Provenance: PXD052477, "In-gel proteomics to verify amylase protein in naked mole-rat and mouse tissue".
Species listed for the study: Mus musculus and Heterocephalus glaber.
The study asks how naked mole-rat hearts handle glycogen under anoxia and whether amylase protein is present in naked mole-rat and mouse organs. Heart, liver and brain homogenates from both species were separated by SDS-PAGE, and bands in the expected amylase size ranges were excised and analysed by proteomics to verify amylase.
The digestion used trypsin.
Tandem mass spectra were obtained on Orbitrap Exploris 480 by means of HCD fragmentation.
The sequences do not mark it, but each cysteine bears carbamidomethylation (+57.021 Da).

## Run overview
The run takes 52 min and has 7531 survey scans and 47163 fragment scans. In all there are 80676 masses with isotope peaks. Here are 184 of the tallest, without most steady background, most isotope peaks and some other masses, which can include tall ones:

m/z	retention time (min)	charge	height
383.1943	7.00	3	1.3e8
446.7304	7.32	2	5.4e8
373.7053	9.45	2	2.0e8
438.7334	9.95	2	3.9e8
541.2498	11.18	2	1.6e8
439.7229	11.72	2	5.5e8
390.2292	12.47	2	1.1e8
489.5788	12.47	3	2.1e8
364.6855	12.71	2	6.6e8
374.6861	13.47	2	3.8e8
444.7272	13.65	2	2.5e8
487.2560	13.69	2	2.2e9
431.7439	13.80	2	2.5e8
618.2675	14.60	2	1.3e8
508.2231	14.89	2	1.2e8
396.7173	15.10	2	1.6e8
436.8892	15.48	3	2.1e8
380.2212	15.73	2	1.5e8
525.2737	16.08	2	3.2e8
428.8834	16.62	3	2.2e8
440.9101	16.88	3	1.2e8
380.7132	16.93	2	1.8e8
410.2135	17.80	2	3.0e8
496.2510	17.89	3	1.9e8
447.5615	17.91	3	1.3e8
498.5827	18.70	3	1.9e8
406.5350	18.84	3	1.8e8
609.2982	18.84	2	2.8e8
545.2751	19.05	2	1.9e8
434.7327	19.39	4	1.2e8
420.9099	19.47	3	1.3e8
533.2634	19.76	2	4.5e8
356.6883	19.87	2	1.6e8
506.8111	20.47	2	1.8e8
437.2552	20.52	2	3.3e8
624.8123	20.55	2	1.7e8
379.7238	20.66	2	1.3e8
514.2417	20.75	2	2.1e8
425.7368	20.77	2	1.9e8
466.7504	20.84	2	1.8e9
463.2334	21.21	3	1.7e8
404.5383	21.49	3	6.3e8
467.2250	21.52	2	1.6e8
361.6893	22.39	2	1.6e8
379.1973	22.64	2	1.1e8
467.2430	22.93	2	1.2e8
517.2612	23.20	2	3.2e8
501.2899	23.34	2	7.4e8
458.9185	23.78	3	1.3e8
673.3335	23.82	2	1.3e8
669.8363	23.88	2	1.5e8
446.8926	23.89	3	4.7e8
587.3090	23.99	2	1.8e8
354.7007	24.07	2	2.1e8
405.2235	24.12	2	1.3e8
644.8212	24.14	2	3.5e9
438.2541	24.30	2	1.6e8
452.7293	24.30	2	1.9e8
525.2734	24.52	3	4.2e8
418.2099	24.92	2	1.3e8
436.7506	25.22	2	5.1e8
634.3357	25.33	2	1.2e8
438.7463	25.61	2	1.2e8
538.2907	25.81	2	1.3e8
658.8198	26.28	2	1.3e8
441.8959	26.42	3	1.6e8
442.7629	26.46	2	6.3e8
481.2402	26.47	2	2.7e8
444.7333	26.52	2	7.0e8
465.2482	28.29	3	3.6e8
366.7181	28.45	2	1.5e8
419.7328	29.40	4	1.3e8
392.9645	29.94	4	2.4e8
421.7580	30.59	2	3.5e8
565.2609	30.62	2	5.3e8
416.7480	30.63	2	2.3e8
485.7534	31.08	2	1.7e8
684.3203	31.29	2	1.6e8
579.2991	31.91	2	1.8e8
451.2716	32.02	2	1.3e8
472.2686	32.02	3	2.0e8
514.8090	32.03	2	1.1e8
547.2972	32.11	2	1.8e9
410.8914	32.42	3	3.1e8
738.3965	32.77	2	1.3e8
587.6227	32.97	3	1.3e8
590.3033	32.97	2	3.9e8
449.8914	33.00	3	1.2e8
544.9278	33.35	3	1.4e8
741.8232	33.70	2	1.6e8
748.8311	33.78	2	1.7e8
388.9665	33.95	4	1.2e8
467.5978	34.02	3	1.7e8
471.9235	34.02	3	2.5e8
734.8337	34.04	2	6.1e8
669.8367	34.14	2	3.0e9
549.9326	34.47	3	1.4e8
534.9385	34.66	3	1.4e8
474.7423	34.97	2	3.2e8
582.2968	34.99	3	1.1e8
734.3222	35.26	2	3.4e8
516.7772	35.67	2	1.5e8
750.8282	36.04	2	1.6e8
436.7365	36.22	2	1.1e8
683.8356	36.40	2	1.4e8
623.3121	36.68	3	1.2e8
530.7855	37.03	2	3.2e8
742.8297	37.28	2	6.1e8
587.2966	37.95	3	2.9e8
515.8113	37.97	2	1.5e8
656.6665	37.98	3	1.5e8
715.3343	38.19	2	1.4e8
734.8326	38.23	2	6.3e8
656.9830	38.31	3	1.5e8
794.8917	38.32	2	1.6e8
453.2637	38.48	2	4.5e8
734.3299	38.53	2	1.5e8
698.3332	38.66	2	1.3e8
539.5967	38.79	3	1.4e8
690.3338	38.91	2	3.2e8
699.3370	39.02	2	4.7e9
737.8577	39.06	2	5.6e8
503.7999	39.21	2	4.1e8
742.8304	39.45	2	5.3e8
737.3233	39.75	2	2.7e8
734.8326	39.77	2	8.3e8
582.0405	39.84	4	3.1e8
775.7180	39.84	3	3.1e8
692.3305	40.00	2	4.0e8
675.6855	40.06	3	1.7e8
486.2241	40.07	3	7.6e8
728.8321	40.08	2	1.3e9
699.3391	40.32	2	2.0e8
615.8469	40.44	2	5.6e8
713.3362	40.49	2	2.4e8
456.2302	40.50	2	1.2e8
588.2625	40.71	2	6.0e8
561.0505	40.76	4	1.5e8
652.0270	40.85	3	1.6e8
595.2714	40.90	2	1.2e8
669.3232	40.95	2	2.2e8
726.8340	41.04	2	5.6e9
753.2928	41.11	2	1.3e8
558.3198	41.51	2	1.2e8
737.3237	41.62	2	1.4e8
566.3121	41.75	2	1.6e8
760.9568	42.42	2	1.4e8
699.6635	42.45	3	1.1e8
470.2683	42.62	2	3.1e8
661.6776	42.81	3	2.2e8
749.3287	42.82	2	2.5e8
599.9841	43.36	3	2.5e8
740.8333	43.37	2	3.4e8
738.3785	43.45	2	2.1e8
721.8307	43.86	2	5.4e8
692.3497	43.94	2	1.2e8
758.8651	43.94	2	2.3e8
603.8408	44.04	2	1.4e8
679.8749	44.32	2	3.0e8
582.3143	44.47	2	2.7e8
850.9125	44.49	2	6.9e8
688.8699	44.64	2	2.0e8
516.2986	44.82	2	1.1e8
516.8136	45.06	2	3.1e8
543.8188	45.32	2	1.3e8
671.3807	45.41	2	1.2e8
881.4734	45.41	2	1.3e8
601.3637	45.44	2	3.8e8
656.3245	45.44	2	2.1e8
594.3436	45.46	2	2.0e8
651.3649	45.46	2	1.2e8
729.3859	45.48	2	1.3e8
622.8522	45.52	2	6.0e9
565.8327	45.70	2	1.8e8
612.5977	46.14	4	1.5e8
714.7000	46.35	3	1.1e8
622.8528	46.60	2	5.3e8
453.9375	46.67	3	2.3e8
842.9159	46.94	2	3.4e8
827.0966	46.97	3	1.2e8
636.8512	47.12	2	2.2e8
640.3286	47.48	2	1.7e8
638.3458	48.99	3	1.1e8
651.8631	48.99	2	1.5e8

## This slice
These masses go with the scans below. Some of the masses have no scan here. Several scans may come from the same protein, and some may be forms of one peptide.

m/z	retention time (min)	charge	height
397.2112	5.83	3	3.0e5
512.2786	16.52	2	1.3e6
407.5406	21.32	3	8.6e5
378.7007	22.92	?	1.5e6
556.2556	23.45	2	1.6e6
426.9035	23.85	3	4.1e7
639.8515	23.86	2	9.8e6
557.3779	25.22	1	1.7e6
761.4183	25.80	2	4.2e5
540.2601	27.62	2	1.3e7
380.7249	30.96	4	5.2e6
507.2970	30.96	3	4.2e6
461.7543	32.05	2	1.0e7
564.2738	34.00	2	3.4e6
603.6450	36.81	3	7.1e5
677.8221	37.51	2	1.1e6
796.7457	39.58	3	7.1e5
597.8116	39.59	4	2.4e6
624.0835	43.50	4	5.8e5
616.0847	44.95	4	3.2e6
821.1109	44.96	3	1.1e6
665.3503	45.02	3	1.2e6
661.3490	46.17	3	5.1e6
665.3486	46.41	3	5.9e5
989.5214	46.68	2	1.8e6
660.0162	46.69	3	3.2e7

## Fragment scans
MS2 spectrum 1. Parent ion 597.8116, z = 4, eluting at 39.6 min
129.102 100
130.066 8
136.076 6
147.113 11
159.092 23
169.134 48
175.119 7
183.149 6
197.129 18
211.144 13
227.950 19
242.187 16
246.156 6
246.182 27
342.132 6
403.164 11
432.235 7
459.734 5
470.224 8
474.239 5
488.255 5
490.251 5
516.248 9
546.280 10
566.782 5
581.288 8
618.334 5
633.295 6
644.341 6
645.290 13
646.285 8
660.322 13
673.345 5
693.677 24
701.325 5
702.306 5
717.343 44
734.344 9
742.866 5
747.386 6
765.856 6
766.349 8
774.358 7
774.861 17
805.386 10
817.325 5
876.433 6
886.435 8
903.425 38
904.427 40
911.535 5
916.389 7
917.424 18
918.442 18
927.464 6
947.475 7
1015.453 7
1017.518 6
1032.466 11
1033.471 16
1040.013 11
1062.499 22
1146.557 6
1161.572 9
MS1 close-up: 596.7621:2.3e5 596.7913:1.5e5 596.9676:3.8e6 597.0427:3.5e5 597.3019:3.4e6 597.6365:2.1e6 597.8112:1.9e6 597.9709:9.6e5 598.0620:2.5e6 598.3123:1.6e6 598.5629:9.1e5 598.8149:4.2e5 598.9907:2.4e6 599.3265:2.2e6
ID: IPVPEDKYTALVDAEEKEDVK
Chance of being right: 99%
What each peak is: 129.102 (y1-18), 136.076 (immonium Y), 147.113 (y1), 183.149 (a2), 211.144 (b2), 246.182 (y2), 342.132 (PED internal), 470.224 (PEDK internal), 474.239 (y8^2), 490.251 (y4), 581.288 (y10^2), 673.345 (y12^2), 693.677 (y18^3), 747.386 (y6), 876.433 (y7), 918.442 (y16-17^2), 947.475 (y8), 1040.013 (y18^2), 1062.499 (y9), 1161.572 (y10)
Probable co-eluting peptide: LKPGTM(ox)IEWGNNWAR/3 at m/z 596.97, with 175.119 (y1), 242.187 (b2), 246.156 (y2), 432.235 (y3), 546.280 (y4), 644.341 (b6), 660.322 (y5), 717.343 (y6), 903.425 (y7), 1032.466 (y8)

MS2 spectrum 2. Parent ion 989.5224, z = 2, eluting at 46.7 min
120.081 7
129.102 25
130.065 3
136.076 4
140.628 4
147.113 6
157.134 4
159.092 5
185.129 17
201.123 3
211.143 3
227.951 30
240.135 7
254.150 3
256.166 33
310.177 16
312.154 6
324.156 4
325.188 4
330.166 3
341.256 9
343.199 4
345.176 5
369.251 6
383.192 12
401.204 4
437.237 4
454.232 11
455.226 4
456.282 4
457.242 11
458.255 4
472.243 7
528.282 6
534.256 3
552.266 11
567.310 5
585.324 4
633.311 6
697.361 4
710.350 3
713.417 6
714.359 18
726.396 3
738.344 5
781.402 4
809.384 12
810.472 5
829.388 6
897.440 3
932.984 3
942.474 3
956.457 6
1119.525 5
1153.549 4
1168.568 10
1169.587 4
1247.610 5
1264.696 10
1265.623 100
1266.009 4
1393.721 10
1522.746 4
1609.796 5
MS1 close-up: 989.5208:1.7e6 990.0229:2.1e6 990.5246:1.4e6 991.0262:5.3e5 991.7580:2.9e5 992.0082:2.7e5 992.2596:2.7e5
ID: LAALSEKPPEIDWAFYK
Chance of being right: 99%
What each peak is: 120.081 (immonium F), 129.102 (y1-18), 136.076 (immonium Y), 147.113 (y1), 157.134 (a2), 159.092 (immonium W), 185.129 (b2), 201.123 (LS internal), 256.166 (b3), 310.177 (y2), 312.154 (LSE-18 internal), 324.156 (PPE internal), 330.166 (LSE internal), 341.256 (a4), 343.199 (AALS internal), 345.176 (SEK internal), 369.251 (b4), 401.204 (ALSE internal), 437.237 (PPEI internal), 456.282 (b5), 457.242 (y3), 528.282 (y4), 552.266 (PPEID internal), 567.310 (b6-18), 585.324 (b6), 633.311 (y10^2), 697.361 (y11^2), 713.417 (b7), 714.359 (y5), 738.344 (PPEIDW internal), 810.472 (b8), 829.388 (y6), 932.984 (y16^2), 942.474 (y7), 1168.568 (y9), 1247.610 (y10-18), 1265.623 (y10), 1393.721 (y11), 1522.746 (y12), 1609.796 (y13)

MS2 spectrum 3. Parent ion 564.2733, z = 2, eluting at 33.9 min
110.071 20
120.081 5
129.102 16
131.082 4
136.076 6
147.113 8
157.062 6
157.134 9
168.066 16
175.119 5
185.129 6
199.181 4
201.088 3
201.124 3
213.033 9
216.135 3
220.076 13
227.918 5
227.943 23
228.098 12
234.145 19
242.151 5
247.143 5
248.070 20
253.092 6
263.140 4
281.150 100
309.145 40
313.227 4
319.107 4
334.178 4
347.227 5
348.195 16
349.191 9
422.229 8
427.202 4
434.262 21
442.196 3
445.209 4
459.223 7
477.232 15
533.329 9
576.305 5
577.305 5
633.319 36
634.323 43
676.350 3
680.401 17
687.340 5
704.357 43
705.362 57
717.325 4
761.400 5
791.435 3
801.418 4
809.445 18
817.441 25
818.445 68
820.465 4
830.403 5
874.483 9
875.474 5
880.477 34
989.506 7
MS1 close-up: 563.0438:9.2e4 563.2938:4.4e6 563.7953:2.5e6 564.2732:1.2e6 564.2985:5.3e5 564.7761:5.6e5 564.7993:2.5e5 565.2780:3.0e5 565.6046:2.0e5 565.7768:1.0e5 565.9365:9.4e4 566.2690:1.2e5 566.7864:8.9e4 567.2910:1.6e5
ID: SCAEFVSLSK
Chance of being right: 99%
What each peak is: 120.081 (immonium F), 129.102 (y1-18), 147.113 (y1), 216.135 (y2-18), 220.076 (a2), 234.145 (y2), 248.070 (b2), 319.107 (b3), 334.178 (FVS internal), 347.227 (y3), 434.262 (y4), 533.329 (y5), 680.401 (y6), 791.435 (y7-18), 809.445 (y7), 880.477 (y8)

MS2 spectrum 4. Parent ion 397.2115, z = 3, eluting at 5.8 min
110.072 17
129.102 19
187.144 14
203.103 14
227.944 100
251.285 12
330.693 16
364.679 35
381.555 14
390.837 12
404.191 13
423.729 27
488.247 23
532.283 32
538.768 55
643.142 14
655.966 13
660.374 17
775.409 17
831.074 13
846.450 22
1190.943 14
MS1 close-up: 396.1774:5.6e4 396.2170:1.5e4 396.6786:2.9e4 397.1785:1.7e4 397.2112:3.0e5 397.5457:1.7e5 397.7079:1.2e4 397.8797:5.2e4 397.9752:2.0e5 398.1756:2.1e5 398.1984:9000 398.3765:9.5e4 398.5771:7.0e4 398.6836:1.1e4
ID: ITEADKKNDR
Chance of being right: 99%
What each peak is: 187.144 (a2), 330.693 (y5^2), 404.191 (y3), 423.729 (y7^2), 488.247 (y8^2), 532.283 (y4), 538.768 (y9^2), 660.374 (y5), 775.409 (y6), 846.450 (y7)

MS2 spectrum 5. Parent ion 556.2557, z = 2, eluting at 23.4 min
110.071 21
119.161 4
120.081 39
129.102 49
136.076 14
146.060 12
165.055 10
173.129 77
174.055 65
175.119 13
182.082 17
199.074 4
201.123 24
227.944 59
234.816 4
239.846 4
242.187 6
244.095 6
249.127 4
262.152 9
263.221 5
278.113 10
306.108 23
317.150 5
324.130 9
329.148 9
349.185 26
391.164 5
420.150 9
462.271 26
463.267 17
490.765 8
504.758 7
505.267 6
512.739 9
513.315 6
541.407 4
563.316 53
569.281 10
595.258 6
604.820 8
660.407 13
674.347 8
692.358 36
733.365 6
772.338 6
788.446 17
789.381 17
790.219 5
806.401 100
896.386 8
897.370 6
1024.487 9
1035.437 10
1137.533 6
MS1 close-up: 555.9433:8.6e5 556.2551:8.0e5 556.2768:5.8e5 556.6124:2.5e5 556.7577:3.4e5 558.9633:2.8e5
ID: SW(diox)NETLSSR
Chance of being right: 90%
What each peak is: 175.119 (y1), 262.152 (y2), 278.113 (a2), 306.108 (b2), 349.185 (y3), 420.150 (b3), 462.271 (y4), 512.739 (y8^2), 563.316 (y5), 674.347 (y6-18), 692.358 (y6), 789.381 (y7-17), 806.401 (y7)

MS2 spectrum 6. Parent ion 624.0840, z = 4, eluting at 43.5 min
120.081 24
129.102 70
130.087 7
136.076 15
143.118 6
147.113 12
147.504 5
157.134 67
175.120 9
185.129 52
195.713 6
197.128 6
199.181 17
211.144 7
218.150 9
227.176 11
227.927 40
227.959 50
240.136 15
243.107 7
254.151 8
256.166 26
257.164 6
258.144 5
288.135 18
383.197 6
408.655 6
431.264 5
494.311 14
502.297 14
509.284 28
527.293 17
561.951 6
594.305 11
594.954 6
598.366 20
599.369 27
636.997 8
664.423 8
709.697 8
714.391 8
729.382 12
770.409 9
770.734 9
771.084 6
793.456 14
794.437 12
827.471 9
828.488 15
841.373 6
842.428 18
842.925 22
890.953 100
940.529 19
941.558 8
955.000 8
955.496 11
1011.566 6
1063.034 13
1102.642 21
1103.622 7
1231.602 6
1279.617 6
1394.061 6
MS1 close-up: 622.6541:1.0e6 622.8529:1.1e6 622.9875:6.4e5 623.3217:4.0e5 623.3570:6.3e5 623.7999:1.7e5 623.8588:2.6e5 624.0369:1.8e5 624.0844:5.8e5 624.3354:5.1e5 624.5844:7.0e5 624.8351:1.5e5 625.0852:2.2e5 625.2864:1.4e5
Compared with scan 2, this peptide measures about 515.28 Da heavier. The peaks in common include that scan's b2, b3 and y1. Moved by the same mass, divided by the ion's charge: scan 2's y10^2 to 890.953 (y15^2 here), y11^2 to 955.000 (y16^2 here).
ID: LAALSEKPPEIDW(diox)AFYKANVAK
Chance of being right: 85%
What each peak is: 120.081 (immonium F), 129.102 (y1-18), 130.087 (y1-17), 136.076 (immonium Y), 147.113 (y1), 157.134 (a2), 185.129 (b2), 218.150 (y2), 240.136 (EK-18 internal), 256.166 (b3), 258.144 (EK internal), 431.264 (y4), 502.297 (y5), 561.951 (y14^3), 594.305 (y15^3), 636.997 (y16^3), 729.382 (y12^2), 770.409 (y20^3), 793.456 (y7), 842.428 (y14^2), 842.925 (y14^2 13C), 890.953 (y15^2), 940.529 (y8), 955.000 (y16^2), 955.496 (y16^2 13C), 1011.566 (y9), 1063.034 (y18^2)

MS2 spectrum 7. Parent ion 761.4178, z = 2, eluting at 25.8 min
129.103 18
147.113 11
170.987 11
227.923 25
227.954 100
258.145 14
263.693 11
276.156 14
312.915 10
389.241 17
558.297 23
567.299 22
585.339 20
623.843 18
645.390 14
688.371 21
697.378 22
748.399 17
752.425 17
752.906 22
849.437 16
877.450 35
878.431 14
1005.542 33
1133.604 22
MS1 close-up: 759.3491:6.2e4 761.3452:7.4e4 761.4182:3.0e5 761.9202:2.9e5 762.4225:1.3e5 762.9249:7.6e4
ID: SRIVEYEKQLEK
Chance of being right: 99%
What each peak is: 129.103 (y1-18), 147.113 (y1), 258.145 (y2-18), 276.156 (y2), 389.241 (y3), 558.297 (b9-18^2), 567.299 (b9^2), 585.339 (b5), 623.843 (b10^2), 645.390 (y5), 688.371 (b11^2), 748.399 (b6), 752.425 (precursor-18^2), 752.906 (precursor-17^2), 877.450 (b7), 1005.542 (b8), 1133.604 (b9)

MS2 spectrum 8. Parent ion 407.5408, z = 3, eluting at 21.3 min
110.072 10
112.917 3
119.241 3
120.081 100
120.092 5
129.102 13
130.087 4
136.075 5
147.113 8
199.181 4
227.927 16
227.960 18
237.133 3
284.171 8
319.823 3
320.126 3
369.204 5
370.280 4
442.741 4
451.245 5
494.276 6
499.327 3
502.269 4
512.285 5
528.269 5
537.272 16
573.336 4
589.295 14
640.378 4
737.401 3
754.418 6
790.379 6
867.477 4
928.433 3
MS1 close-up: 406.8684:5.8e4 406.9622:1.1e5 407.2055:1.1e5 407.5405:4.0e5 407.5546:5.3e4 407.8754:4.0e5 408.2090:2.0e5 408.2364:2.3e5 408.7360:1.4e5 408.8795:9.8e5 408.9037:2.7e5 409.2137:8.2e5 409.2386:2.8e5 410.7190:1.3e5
ID: FGDFNKEVHK
Chance of being right: 99%
What each peak is: 110.072 (immonium H), 120.081 (immonium F), 129.102 (y1-18), 130.087 (y1-17), 147.113 (y1), 237.133 (VH internal), 284.171 (y2), 320.126 (b3), 369.204 (y6-17^2), 442.741 (y7-17^2), 451.245 (y7^2), 494.276 (y4-18), 512.285 (y4), 528.269 (y9-18^2), 537.272 (y9^2), 640.378 (y5), 737.401 (y6-17), 754.418 (y6)

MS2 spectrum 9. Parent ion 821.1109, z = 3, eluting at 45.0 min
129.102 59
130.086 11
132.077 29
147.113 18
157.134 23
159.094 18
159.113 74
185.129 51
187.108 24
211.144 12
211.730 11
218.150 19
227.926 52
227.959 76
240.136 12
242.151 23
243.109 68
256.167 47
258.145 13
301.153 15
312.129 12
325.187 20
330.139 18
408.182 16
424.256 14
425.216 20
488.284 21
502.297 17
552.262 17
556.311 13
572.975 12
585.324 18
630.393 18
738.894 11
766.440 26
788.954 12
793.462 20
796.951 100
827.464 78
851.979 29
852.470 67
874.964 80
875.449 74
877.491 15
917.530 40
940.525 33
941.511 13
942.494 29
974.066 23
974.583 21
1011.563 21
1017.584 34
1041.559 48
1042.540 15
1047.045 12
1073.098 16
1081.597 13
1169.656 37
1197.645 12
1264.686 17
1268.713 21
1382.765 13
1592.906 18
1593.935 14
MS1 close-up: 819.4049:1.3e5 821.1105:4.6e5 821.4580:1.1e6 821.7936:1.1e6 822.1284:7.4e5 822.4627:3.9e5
Relative to scan 6, the neutral mass is about 32.00 Da lighter. The peaks in common include that scan's b2, b3, y1, y2, y5, y7, y8 and y9. Shifted by that mass, divided by the ion's charge: that scan's y15^2 to 874.964, y18^2 to 1047.045.
ID: LAALSEKPPEIDWAFYKANVAK
Chance of being right: 99%
What each peak is: 129.102 (y1-18), 130.086 (y1-17), 147.113 (y1), 157.134 (a2), 159.094 (immonium W), 159.113 (y3^2), 185.129 (b2), 218.150 (y2), 256.167 (b3), 502.297 (y5), 585.324 (b6), 630.393 (y6), 793.462 (y7), 874.964 (y15^2), 940.525 (y8), 1011.563 (y9), 1047.045 (y18^2), 1197.645 (y10), 1264.686 (b12)

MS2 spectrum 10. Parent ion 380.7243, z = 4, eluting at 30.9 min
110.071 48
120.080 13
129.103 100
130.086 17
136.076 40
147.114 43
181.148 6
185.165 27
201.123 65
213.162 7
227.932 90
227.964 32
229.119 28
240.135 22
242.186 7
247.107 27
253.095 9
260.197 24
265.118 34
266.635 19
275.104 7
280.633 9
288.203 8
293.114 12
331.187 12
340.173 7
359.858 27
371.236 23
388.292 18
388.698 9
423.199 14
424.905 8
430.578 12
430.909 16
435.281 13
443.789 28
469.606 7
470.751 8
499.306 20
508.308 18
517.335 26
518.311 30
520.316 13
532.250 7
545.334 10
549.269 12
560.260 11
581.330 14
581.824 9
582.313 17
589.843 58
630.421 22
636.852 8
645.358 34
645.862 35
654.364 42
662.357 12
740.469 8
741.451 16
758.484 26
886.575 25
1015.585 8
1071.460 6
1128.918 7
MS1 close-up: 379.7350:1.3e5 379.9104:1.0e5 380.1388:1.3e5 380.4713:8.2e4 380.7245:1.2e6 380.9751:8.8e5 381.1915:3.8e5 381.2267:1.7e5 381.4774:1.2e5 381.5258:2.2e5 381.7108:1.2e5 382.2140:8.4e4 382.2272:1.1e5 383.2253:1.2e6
ID: IVEYEKQLEKIK
Chance of being right: 99%
What each peak is: 129.103 (y1-18), 130.086 (y1-17), 136.076 (immonium Y), 147.114 (y1), 185.165 (a2), 201.123 (VE-28 internal), 213.162 (b2), 229.119 (VE internal), 242.186 (y2-18), 260.197 (y2), 265.118 (EY-28 internal), 275.104 (EY-18 internal), 293.114 (EY internal), 371.236 (y6-17^2), 388.292 (y3), 435.281 (y7-17^2), 443.789 (y7^2), 469.606 (y11^3), 499.306 (y8-18^2), 508.308 (y8^2), 517.335 (y4), 549.269 (YEKQ internal), 581.330 (y9-17^2), 589.843 (y9^2), 630.421 (y5), 645.358 (y10-18^2), 645.862 (y10-17^2), 654.364 (y10^2), 740.469 (y6-18), 741.451 (y6-17), 758.484 (y6), 886.575 (y7)

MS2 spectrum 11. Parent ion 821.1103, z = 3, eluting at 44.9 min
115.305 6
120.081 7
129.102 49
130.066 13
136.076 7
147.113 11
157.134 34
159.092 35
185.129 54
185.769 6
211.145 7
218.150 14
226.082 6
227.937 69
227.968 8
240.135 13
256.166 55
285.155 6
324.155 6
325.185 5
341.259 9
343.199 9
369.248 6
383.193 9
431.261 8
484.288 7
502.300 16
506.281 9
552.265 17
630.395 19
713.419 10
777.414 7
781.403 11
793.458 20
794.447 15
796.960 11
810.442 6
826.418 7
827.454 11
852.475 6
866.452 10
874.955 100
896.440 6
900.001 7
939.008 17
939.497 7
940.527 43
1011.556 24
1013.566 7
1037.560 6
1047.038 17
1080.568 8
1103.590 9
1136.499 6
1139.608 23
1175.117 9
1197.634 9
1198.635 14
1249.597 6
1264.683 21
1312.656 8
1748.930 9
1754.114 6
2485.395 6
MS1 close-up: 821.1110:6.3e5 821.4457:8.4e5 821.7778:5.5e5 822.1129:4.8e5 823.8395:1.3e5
The same precursor as scan 9 and at about the same time. Recurring here: that scan's y5, y6, y7, y8, y9, y10, y15^2 and y18^2.
ID: LAALSEKPPEIDWAFYKANVAK
Chance of being right: 99%
What each peak is: 120.081 (immonium F), 129.102 (y1-18), 136.076 (immonium Y), 147.113 (y1), 157.134 (a2), 159.092 (immonium W), 185.129 (b2), 218.150 (y2), 256.166 (b3), 285.155 (ANV internal), 324.155 (PPE internal), 343.199 (AALS internal), 369.248 (b4), 431.261 (y4), 502.300 (y5), 506.281 (y9^2), 552.265 (PPEID internal), 630.395 (y6), 713.419 (b7), 793.458 (y7), 826.418 (y14^2), 866.452 (y15-17^2), 874.955 (y15^2), 939.008 (y16^2), 940.527 (y8), 1011.556 (y9), 1047.038 (y18^2), 1103.590 (y19^2), 1197.634 (y10), 1264.683 (b12), 1312.656 (y11)

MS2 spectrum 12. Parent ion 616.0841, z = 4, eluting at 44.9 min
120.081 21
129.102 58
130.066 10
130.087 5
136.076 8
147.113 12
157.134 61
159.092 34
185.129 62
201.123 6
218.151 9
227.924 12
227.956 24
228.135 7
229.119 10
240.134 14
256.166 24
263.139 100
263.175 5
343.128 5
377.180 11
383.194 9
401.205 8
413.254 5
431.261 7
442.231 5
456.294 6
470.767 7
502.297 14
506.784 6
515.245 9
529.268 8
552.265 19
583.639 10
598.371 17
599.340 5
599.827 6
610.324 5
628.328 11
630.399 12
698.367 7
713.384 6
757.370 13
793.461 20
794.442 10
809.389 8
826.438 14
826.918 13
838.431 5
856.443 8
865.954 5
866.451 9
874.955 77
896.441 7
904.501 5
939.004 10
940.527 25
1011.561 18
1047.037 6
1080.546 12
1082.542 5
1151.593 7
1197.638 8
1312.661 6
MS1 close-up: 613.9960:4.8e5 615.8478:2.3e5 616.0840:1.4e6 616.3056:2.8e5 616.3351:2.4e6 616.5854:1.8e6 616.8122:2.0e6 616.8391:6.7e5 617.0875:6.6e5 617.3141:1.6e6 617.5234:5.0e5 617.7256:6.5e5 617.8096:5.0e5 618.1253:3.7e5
Same neutral mass as scan 11, in a different charge state and at about the same time. The peaks in common include scan 11's y7, y8, y9, y10, y11, y15^2, y16^2 and y18^2.
ID: LAALSEKPPEIDWAFYKANVAK
Chance of being right: 99%
What each peak is: 120.081 (immonium F), 129.102 (y1-18), 130.087 (y1-17), 136.076 (immonium Y), 147.113 (y1), 157.134 (a2), 159.092 (immonium W), 185.129 (b2), 201.123 (y2-17), 218.151 (y2), 229.119 (ID internal), 256.166 (b3), 401.205 (ALSE internal), 413.254 (y4-18), 431.261 (y4), 442.231 (SEKP internal), 470.767 (y8^2), 502.297 (y5), 552.265 (PPEID internal), 583.639 (y15^3), 630.399 (y6), 698.367 (y18^3), 713.384 (y12^2), 793.461 (y7), 826.438 (y14^2), 865.954 (y15-18^2), 866.451 (y15-17^2), 874.955 (y15^2), 939.004 (y16^2), 940.527 (y8), 1011.561 (y9), 1047.037 (y18^2), 1197.638 (y10), 1312.661 (y11)

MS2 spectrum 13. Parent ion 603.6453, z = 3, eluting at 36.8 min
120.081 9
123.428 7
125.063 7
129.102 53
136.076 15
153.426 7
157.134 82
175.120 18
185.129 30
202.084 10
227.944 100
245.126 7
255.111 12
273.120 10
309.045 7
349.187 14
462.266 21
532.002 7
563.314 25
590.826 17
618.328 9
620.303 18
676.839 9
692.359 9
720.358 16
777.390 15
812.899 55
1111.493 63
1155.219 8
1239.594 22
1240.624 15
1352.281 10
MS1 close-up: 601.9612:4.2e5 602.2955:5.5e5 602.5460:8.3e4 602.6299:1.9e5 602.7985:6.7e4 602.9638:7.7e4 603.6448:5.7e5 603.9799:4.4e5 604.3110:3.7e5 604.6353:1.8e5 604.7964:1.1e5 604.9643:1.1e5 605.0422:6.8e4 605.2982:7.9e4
Against scan 5, the neutral mass is about 697.42 Da heavier. The peaks in common include scan 5's y1, y3, y4, y5 and y6.
ID: AIANSLKSW(diox)NETLSSR
Chance of being right: 85%
What each peak is: 157.134 (a2), 175.120 (y1), 185.129 (b2), 202.084 (NS internal), 245.126 (y2-17), 255.111 (ANS-18 internal), 273.120 (ANS internal), 349.187 (y3), 462.266 (y4), 563.314 (y5), 620.303 (y10^2), 676.839 (y11^2), 692.359 (y6), 720.358 (y12^2), 777.390 (y13^2), 812.899 (y14^2), 1111.493 (y9), 1239.594 (y10)

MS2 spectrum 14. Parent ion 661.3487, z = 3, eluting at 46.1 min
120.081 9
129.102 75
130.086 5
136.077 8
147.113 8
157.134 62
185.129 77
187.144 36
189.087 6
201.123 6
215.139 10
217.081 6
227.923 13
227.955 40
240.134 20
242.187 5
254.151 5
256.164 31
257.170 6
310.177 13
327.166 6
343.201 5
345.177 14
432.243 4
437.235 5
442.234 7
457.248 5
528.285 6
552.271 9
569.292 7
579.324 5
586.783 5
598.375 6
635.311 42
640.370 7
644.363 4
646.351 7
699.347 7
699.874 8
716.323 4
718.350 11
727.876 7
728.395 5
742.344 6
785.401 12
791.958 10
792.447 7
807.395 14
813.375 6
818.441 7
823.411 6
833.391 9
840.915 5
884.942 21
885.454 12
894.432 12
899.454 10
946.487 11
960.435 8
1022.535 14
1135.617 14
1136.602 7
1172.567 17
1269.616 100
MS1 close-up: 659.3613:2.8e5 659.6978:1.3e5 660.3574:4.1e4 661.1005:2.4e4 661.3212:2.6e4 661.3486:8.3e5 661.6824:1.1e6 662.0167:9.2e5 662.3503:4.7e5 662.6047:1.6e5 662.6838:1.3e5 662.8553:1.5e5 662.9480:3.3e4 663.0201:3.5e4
Compared with scan 2, the neutral mass is about 3.99 Da heavier. Recurring here: that scan's b2, b3, y1, y2, y3 and y4. Moved by the same mass, divided by the ion's charge: that scan's y5 to 718.350, y6 to 833.391, y9 to 1172.567, y10 to 1269.616, y10^2 to 635.311.
ID: LAALSEKPPEIDW(kyn)AFYK
Chance of being right: 90%
What each peak is: 120.081 (immonium F), 129.102 (y1-18), 130.086 (y1-17), 136.077 (immonium Y), 147.113 (y1), 157.134 (a2), 185.129 (b2), 189.087 (SE-28 internal), 201.123 (LS internal), 217.081 (SE internal), 256.164 (b3), 310.177 (y2), 327.166 (SEK-18 internal), 345.177 (SEK internal), 442.234 (SEKP internal), 457.248 (y3), 528.285 (y4), 552.271 (PPEID internal), 586.783 (y9^2), 635.311 (y10^2), 699.347 (y11^2), 716.323 (PEIDW(kyn)A internal), 718.350 (y5), 727.876 (b13^2), 742.344 (PPEIDW(kyn) internal), 792.447 (b8-18), 807.395 (y13^2), 833.391 (y6), 899.454 (y15^2), 1172.567 (y9), 1269.616 (y10)

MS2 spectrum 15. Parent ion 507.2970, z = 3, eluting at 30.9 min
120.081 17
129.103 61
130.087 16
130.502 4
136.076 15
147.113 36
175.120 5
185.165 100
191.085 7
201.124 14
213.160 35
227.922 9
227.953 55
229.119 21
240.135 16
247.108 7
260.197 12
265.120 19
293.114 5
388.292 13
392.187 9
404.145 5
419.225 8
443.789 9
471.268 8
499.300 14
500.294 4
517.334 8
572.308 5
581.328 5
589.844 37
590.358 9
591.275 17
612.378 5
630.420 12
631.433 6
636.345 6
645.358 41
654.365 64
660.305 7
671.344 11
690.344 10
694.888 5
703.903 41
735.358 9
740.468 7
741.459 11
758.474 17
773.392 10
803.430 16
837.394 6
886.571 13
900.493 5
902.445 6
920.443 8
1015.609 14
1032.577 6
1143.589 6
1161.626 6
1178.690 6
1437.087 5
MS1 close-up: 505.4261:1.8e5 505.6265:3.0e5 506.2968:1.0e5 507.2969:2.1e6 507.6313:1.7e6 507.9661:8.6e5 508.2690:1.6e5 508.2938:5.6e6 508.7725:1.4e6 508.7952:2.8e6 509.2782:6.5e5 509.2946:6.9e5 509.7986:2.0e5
Same neutral mass as scan 10, at another charge and at about the same time. Recurring here: that scan's y3, y4, y5, y6, y7, y7^2, y9^2 and y10^2.
ID: IVEYEKQLEKIK
Chance of being right: 99%
What each peak is: 129.103 (y1-18), 130.087 (y1-17), 136.076 (immonium Y), 147.113 (y1), 185.165 (a2), 201.124 (VE-28 internal), 213.160 (b2), 229.119 (VE internal), 260.197 (y2), 265.120 (EY-28 internal), 293.114 (EY internal), 388.292 (y3), 443.789 (y7^2), 499.300 (y8-18^2), 517.334 (y4), 581.328 (y9-17^2), 589.844 (y9^2), 630.420 (y5), 645.358 (y10-18^2), 654.365 (y10^2), 694.888 (y11-18^2), 703.903 (y11^2), 740.468 (y6-18), 741.459 (y6-17), 758.474 (y6), 886.571 (y7), 1015.609 (y8), 1178.690 (y9)

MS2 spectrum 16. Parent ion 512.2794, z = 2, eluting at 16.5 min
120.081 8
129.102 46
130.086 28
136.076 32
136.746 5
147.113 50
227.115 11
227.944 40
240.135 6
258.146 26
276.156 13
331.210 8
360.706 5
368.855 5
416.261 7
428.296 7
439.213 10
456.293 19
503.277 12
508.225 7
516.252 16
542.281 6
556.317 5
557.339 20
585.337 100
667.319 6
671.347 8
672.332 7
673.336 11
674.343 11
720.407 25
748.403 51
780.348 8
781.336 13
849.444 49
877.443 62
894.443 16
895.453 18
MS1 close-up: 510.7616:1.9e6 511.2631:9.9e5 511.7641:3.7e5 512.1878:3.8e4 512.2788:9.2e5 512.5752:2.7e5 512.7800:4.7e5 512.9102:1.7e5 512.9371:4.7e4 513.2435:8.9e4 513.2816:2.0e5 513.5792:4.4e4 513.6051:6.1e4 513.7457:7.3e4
Against scan 7, the neutral mass is about 498.28 Da lighter. Recurring here: scan 7's b5, b6, b7, y1 and y2.
ID: SRIVEYEK
Chance of being right: 90%
What each peak is: 129.102 (y1-18), 130.086 (y1-17), 136.076 (immonium Y), 147.113 (y1), 227.115 (b2-17), 258.146 (y2-18), 276.156 (y2), 428.296 (a4), 456.293 (b4), 503.277 (precursor-18^2), 557.339 (a5), 585.337 (b5), 720.407 (a6), 748.403 (b6), 849.444 (a7), 877.443 (b7)

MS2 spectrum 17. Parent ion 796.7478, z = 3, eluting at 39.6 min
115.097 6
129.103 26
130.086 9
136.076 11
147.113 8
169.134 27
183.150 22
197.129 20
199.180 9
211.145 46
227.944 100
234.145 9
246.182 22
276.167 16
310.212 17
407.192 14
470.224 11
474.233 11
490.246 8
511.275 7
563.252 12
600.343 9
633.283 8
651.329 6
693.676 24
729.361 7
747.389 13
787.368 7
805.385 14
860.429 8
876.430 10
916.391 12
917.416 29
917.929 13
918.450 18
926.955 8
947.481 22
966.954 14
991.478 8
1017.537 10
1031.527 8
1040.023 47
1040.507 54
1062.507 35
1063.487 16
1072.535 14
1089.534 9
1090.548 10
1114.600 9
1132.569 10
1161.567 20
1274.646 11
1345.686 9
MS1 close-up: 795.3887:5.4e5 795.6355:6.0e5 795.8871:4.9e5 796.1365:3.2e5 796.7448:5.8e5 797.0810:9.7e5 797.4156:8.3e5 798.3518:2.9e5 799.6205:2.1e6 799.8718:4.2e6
Same neutral mass as scan 1, at another charge and at about the same time. Recurring here: that scan's y6, y7, y8, y8^2, y9, y10, y18^2 and y18^3.
ID: IPVPEDKYTALVDAEEKEDVK
Chance of being right: 99%
What each peak is: 129.103 (y1-18), 130.086 (y1-17), 136.076 (immonium Y), 147.113 (y1), 169.134 (PV-28 internal), 183.150 (a2), 197.129 (PV internal), 211.145 (b2), 246.182 (y2), 310.212 (b3), 407.192 (DKY internal), 470.224 (PEDK internal), 474.233 (y8^2), 490.246 (y4), 600.343 (y5-18), 651.329 (b6), 693.676 (y18^3), 747.389 (y6), 860.429 (y15-18^2), 876.430 (y7), 918.450 (y16-17^2), 926.955 (y16^2), 947.481 (y8), 991.478 (y17^2), 1040.023 (y18^2), 1062.507 (y9), 1089.534 (y19^2), 1114.600 (b10), 1161.567 (y10), 1274.646 (y11), 1345.686 (y12)

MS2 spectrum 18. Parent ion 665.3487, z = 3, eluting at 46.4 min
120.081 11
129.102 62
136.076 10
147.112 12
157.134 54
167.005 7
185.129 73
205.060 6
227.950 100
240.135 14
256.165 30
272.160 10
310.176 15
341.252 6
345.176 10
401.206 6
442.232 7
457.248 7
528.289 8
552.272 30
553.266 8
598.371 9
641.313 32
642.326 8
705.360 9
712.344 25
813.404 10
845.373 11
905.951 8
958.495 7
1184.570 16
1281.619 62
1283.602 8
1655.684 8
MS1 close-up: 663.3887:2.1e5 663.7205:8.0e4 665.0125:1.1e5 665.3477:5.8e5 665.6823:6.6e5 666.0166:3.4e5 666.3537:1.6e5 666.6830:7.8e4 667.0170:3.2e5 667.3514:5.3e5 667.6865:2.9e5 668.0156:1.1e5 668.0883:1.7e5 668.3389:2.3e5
Against scan 2, this peptide measures about 15.99 Da heavier. Recurring here: scan 2's b2, b3, y1, y2, y3 and y4. Moved by the same mass, divided by the ion's charge: that scan's y6 to 845.373, y9 to 1184.570, y10 to 1281.619, y10^2 to 641.313, y11^2 to 705.360.
ID: LAALSEKPPEIDW(ox)AFYK
Chance of being right: 70%
What each peak is: 120.081 (immonium F), 129.102 (y1-18), 136.076 (immonium Y), 147.112 (y1), 157.134 (a2), 185.129 (b2), 256.165 (b3), 272.160 (ALS internal), 310.176 (y2), 345.176 (SEK internal), 401.206 (ALSE internal), 442.232 (SEKP internal), 457.248 (y3), 528.289 (y4), 552.272 (PPEID internal), 641.313 (y10^2), 705.360 (y11^2), 813.404 (y13^2), 845.373 (y6), 1184.570 (y9), 1281.619 (y10)

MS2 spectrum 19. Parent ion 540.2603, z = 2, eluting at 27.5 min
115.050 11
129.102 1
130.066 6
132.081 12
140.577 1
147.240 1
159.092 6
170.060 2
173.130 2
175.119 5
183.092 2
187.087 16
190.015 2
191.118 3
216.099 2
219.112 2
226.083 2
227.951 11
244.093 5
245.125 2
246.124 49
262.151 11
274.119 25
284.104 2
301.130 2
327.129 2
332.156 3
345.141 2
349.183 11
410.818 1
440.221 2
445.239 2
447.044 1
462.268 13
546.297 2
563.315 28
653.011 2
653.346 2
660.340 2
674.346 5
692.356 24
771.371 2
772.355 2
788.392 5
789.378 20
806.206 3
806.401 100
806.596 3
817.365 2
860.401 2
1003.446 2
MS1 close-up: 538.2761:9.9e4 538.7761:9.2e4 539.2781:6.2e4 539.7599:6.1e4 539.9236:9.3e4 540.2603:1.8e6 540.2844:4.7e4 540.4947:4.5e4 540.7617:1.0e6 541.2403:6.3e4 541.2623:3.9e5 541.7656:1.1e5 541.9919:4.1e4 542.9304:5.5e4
Relative to scan 5, the neutral mass is about 31.99 Da lighter. Recurring here: that scan's y1, y2, y3, y4, y5, y6 and y7. Moved by the same mass: that scan's b2 to 274.119.
ID: SWNETLSSR
Chance of being right: 99%
What each peak is: 159.092 (immonium W), 175.119 (y1), 216.099 (NE-28 internal), 226.083 (NE-18 internal), 244.093 (NE internal), 245.125 (y2-17), 246.124 (a2), 262.151 (y2), 274.119 (b2), 301.130 (WN internal), 327.129 (NET-18 internal), 332.156 (y3-17), 345.141 (NET internal), 349.183 (y3), 445.239 (y4-17), 462.268 (y4), 563.315 (y5), 674.346 (y6-18), 692.356 (y6), 788.392 (y7-18), 789.378 (y7-17), 806.401 (y7)

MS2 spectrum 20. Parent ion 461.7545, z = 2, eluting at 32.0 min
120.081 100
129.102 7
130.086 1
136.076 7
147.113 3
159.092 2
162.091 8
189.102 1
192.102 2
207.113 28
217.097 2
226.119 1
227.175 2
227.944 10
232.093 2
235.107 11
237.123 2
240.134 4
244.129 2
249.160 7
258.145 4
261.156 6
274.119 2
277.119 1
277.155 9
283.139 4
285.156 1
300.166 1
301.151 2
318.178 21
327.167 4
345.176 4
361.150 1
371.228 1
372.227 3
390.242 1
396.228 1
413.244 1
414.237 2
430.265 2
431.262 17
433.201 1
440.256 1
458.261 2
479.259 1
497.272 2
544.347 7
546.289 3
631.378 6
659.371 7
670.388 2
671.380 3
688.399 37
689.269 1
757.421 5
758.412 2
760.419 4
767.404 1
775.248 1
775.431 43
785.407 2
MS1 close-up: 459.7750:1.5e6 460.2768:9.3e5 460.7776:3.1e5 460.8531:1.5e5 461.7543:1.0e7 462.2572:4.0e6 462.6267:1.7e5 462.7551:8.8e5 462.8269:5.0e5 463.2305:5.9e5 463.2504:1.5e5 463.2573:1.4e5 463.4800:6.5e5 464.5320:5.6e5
ID: FSGSLIGNK
Chance of being right: 99%
What each peak is: 120.081 (immonium F), 129.102 (y1-18), 130.086 (y1-17), 147.113 (y1), 207.113 (a2), 217.097 (b2-18), 227.175 (LI internal), 232.093 (SGS internal), 235.107 (b2), 240.134 (GSL-18 internal), 244.129 (y2-17), 258.145 (GSL internal), 261.156 (y2), 274.119 (b3-18), 285.156 (IGN internal), 300.166 (y3-18), 301.151 (y3-17), 318.178 (y3), 345.176 (SGSL internal), 361.150 (b4-18), 371.228 (GSLI internal), 414.237 (y4-17), 431.262 (y4), 544.347 (y5), 631.378 (y6), 670.388 (y7-18), 688.399 (y7), 757.421 (y8-18), 758.412 (y8-17), 775.431 (y8)

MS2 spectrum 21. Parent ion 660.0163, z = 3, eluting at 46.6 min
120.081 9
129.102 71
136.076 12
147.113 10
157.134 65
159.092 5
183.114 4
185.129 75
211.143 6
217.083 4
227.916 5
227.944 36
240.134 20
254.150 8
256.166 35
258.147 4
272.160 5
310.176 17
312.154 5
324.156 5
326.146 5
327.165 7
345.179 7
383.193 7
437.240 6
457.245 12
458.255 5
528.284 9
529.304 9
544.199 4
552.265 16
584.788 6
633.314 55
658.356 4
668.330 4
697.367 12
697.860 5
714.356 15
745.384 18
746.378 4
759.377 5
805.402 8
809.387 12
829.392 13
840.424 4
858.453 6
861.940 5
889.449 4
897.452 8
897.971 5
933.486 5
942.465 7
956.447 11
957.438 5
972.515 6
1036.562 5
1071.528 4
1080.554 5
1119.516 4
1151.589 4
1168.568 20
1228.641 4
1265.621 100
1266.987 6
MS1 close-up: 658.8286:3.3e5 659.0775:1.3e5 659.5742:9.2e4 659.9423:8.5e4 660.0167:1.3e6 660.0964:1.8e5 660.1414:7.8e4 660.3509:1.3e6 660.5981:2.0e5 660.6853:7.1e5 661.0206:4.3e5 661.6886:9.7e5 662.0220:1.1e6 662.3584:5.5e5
Same neutral mass as scan 2, at another charge and at about the same time. Recurring here: scan 2's y4, y5, y6, y7, y9, y10, y10^2 and y11^2.
ID: LAALSEKPPEIDWAFYK
Chance of being right: 99%
What each peak is: 120.081 (immonium F), 129.102 (y1-18), 136.076 (immonium Y), 147.113 (y1), 157.134 (a2), 159.092 (immonium W), 185.129 (b2), 217.083 (SE internal), 240.134 (EK-18 internal), 254.150 (ALS-18 internal), 256.166 (b3), 258.147 (EK internal), 272.160 (ALS internal), 310.176 (y2), 324.156 (PPE internal), 327.165 (SEK-18 internal), 345.179 (SEK internal), 437.240 (PPEI internal), 457.245 (y3), 528.284 (y4), 552.265 (PPEID internal), 584.788 (y9^2), 633.314 (y10^2), 697.367 (y11^2), 714.356 (y5), 805.402 (y13^2), 829.392 (y6), 861.940 (y14^2), 897.452 (y15^2), 942.465 (y7), 1036.562 (b10), 1071.528 (y8), 1168.568 (y9), 1265.621 (y10)

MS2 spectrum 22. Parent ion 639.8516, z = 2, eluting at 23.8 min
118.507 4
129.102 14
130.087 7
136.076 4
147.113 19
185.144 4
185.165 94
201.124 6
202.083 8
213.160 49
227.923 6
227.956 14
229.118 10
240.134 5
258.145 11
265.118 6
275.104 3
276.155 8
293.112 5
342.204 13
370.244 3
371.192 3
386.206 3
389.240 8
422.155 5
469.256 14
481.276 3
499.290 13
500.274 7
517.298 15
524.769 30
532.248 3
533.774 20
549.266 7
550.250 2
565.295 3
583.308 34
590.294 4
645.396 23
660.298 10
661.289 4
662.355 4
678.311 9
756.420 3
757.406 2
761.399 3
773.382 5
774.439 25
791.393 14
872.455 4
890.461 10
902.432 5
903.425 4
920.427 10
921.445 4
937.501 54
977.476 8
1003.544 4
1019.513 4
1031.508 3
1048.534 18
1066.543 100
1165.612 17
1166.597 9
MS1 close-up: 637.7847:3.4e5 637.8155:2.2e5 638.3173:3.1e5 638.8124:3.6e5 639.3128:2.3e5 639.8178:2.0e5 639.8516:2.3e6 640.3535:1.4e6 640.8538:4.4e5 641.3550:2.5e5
Compared with scan 10, the neutral mass is about 241.18 Da lighter. The peaks in common include that scan's b2 and y1. Moved by the same mass, divided by the ion's charge: that scan's y4 to 276.155 (y2 here), y5 to 389.240 (y3 here), y6 to 517.298 (y4 here), y7 to 645.396 (y5 here), y9^2 to 469.256 (y7^2 here).
ID: IVEYEKQLEK
Chance of being right: 99%
What each peak is: 129.102 (y1-18), 130.087 (y1-17), 136.076 (immonium Y), 147.113 (y1), 185.165 (a2), 201.124 (VE-28 internal), 213.160 (b2), 229.118 (VE internal), 258.145 (y2-18), 265.118 (EY-28 internal), 275.104 (EY-18 internal), 276.155 (y2), 293.112 (EY internal), 342.204 (b3), 370.244 (KQL internal), 371.192 (QLE internal), 386.206 (EKQ internal), 389.240 (y3), 422.155 (EYE internal), 469.256 (y7^2), 499.290 (y4-18), 500.274 (y4-17), 517.298 (y4), 524.769 (y8-18^2), 533.774 (y8^2), 549.266 (YEKQ internal), 550.250 (EYEK internal), 583.308 (y9^2), 645.396 (y5), 756.420 (y6-18), 757.406 (y6-17), 774.439 (y6), 872.455 (b7-18), 890.461 (b7), 937.501 (y7), 1003.544 (b8), 1048.534 (y8-18), 1066.543 (y8), 1165.612 (y9)

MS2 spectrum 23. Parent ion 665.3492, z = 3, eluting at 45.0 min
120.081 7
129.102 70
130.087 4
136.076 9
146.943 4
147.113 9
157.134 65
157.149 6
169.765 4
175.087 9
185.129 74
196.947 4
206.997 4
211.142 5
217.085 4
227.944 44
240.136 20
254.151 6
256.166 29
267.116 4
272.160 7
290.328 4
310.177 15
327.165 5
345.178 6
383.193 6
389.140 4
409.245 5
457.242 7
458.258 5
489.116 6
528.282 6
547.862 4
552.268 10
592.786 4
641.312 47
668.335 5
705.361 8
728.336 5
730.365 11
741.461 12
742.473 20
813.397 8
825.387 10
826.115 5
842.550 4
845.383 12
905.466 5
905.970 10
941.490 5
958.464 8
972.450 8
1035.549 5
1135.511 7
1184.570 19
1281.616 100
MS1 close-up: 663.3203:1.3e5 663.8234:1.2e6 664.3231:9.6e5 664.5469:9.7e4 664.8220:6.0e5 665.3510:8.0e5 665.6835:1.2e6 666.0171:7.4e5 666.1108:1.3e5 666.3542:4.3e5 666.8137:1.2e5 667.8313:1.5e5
Against scan 2, this peptide measures about 16.00 Da heavier. Recurring here: scan 2's b2, b3, y1, y2, y3 and y4. Moved by the same mass, divided by the ion's charge: that scan's y6 to 845.383, y7 to 958.464, y9 to 1184.570, y10 to 1281.616, y10^2 to 641.312.
ID: LAALSEKPPEIDW(ox)AFYK
Chance of being right: 75%
What each peak is: 120.081 (immonium F), 129.102 (y1-18), 130.087 (y1-17), 136.076 (immonium Y), 147.113 (y1), 157.134 (a2), 185.129 (b2), 254.151 (ALS-18 internal), 256.166 (b3), 272.160 (ALS internal), 310.177 (y2), 327.165 (SEK-18 internal), 345.178 (SEK internal), 457.242 (y3), 458.258 (LSEK internal), 528.282 (y4), 552.268 (PPEID internal), 592.786 (y9^2), 641.312 (y10^2), 705.361 (y11^2), 813.397 (y13^2), 845.383 (y6), 905.466 (y15^2), 905.970 (y15^2 13C), 958.464 (y7), 1184.570 (y9), 1281.616 (y10)

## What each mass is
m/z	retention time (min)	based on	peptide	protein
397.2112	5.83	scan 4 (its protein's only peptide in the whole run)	ITEADKKNDR	MRPL46 (rests on one peptide)
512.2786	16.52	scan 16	SRIVEYEK	ATP5H
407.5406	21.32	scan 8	FGDFNKEVHK	Ezrin (G5BCM2)
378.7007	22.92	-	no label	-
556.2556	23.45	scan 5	SW(diox)NETLSSR	ATP5H
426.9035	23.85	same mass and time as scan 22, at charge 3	IVEYEKQLEK	ATP5H
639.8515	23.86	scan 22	IVEYEKQLEK	ATP5H
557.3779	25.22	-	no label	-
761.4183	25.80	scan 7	SRIVEYEKQLEK	ATP5H
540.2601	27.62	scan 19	SWNETLSSR	ATP5H
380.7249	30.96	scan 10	IVEYEKQLEKIK	ATP5H
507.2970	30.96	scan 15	IVEYEKQLEKIK	ATP5H
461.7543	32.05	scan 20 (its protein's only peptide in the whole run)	FSGSLIGNK	Ig lambda-1 chain V regions MOPC 104E/RPC20/J558/S104 (P01724) (rests on one peptide)
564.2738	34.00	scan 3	SCAEFVSLSK	ATP5H
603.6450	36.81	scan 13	AIANSLKSW(diox)NETLSSR	ATP5H
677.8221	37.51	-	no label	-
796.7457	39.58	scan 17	IPVPEDKYTALVDAEEKEDVK	ATP5H
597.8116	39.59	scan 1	IPVPEDKYTALVDAEEKEDVK	ATP5H
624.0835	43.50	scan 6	LAALSEKPPEIDW(diox)AFYKANVAK	ATP5H
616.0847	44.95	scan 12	LAALSEKPPEIDWAFYKANVAK	ATP5H
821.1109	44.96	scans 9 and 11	LAALSEKPPEIDWAFYKANVAK	ATP5H
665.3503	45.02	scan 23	LAALSEKPPEIDW(ox)AFYK (uncertain)	ATP5H, if the peptide is right
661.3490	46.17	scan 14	LAALSEKPPEIDW(kyn)AFYK	ATP5H
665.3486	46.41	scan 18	LAALSEKPPEIDW(ox)AFYK (uncertain)	ATP5H, if the peptide is right
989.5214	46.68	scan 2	LAALSEKPPEIDWAFYK	ATP5H
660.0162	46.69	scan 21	LAALSEKPPEIDWAFYK	ATP5H

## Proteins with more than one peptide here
- Scans 1, 2, 3, 5, 6, 7, 9, 10, 11, 12, 13, 14, 15, 16, 17, 19, 21 and 22: 10 peptides of ATP synthase peripheral stalk subunit d, mitochondrial (ATP5H, G5BND2, Heterocephalus glaber). These scans cover residues 26-63 and 79-123 of its 161 residues. Scans 18 and 23 may belong here too.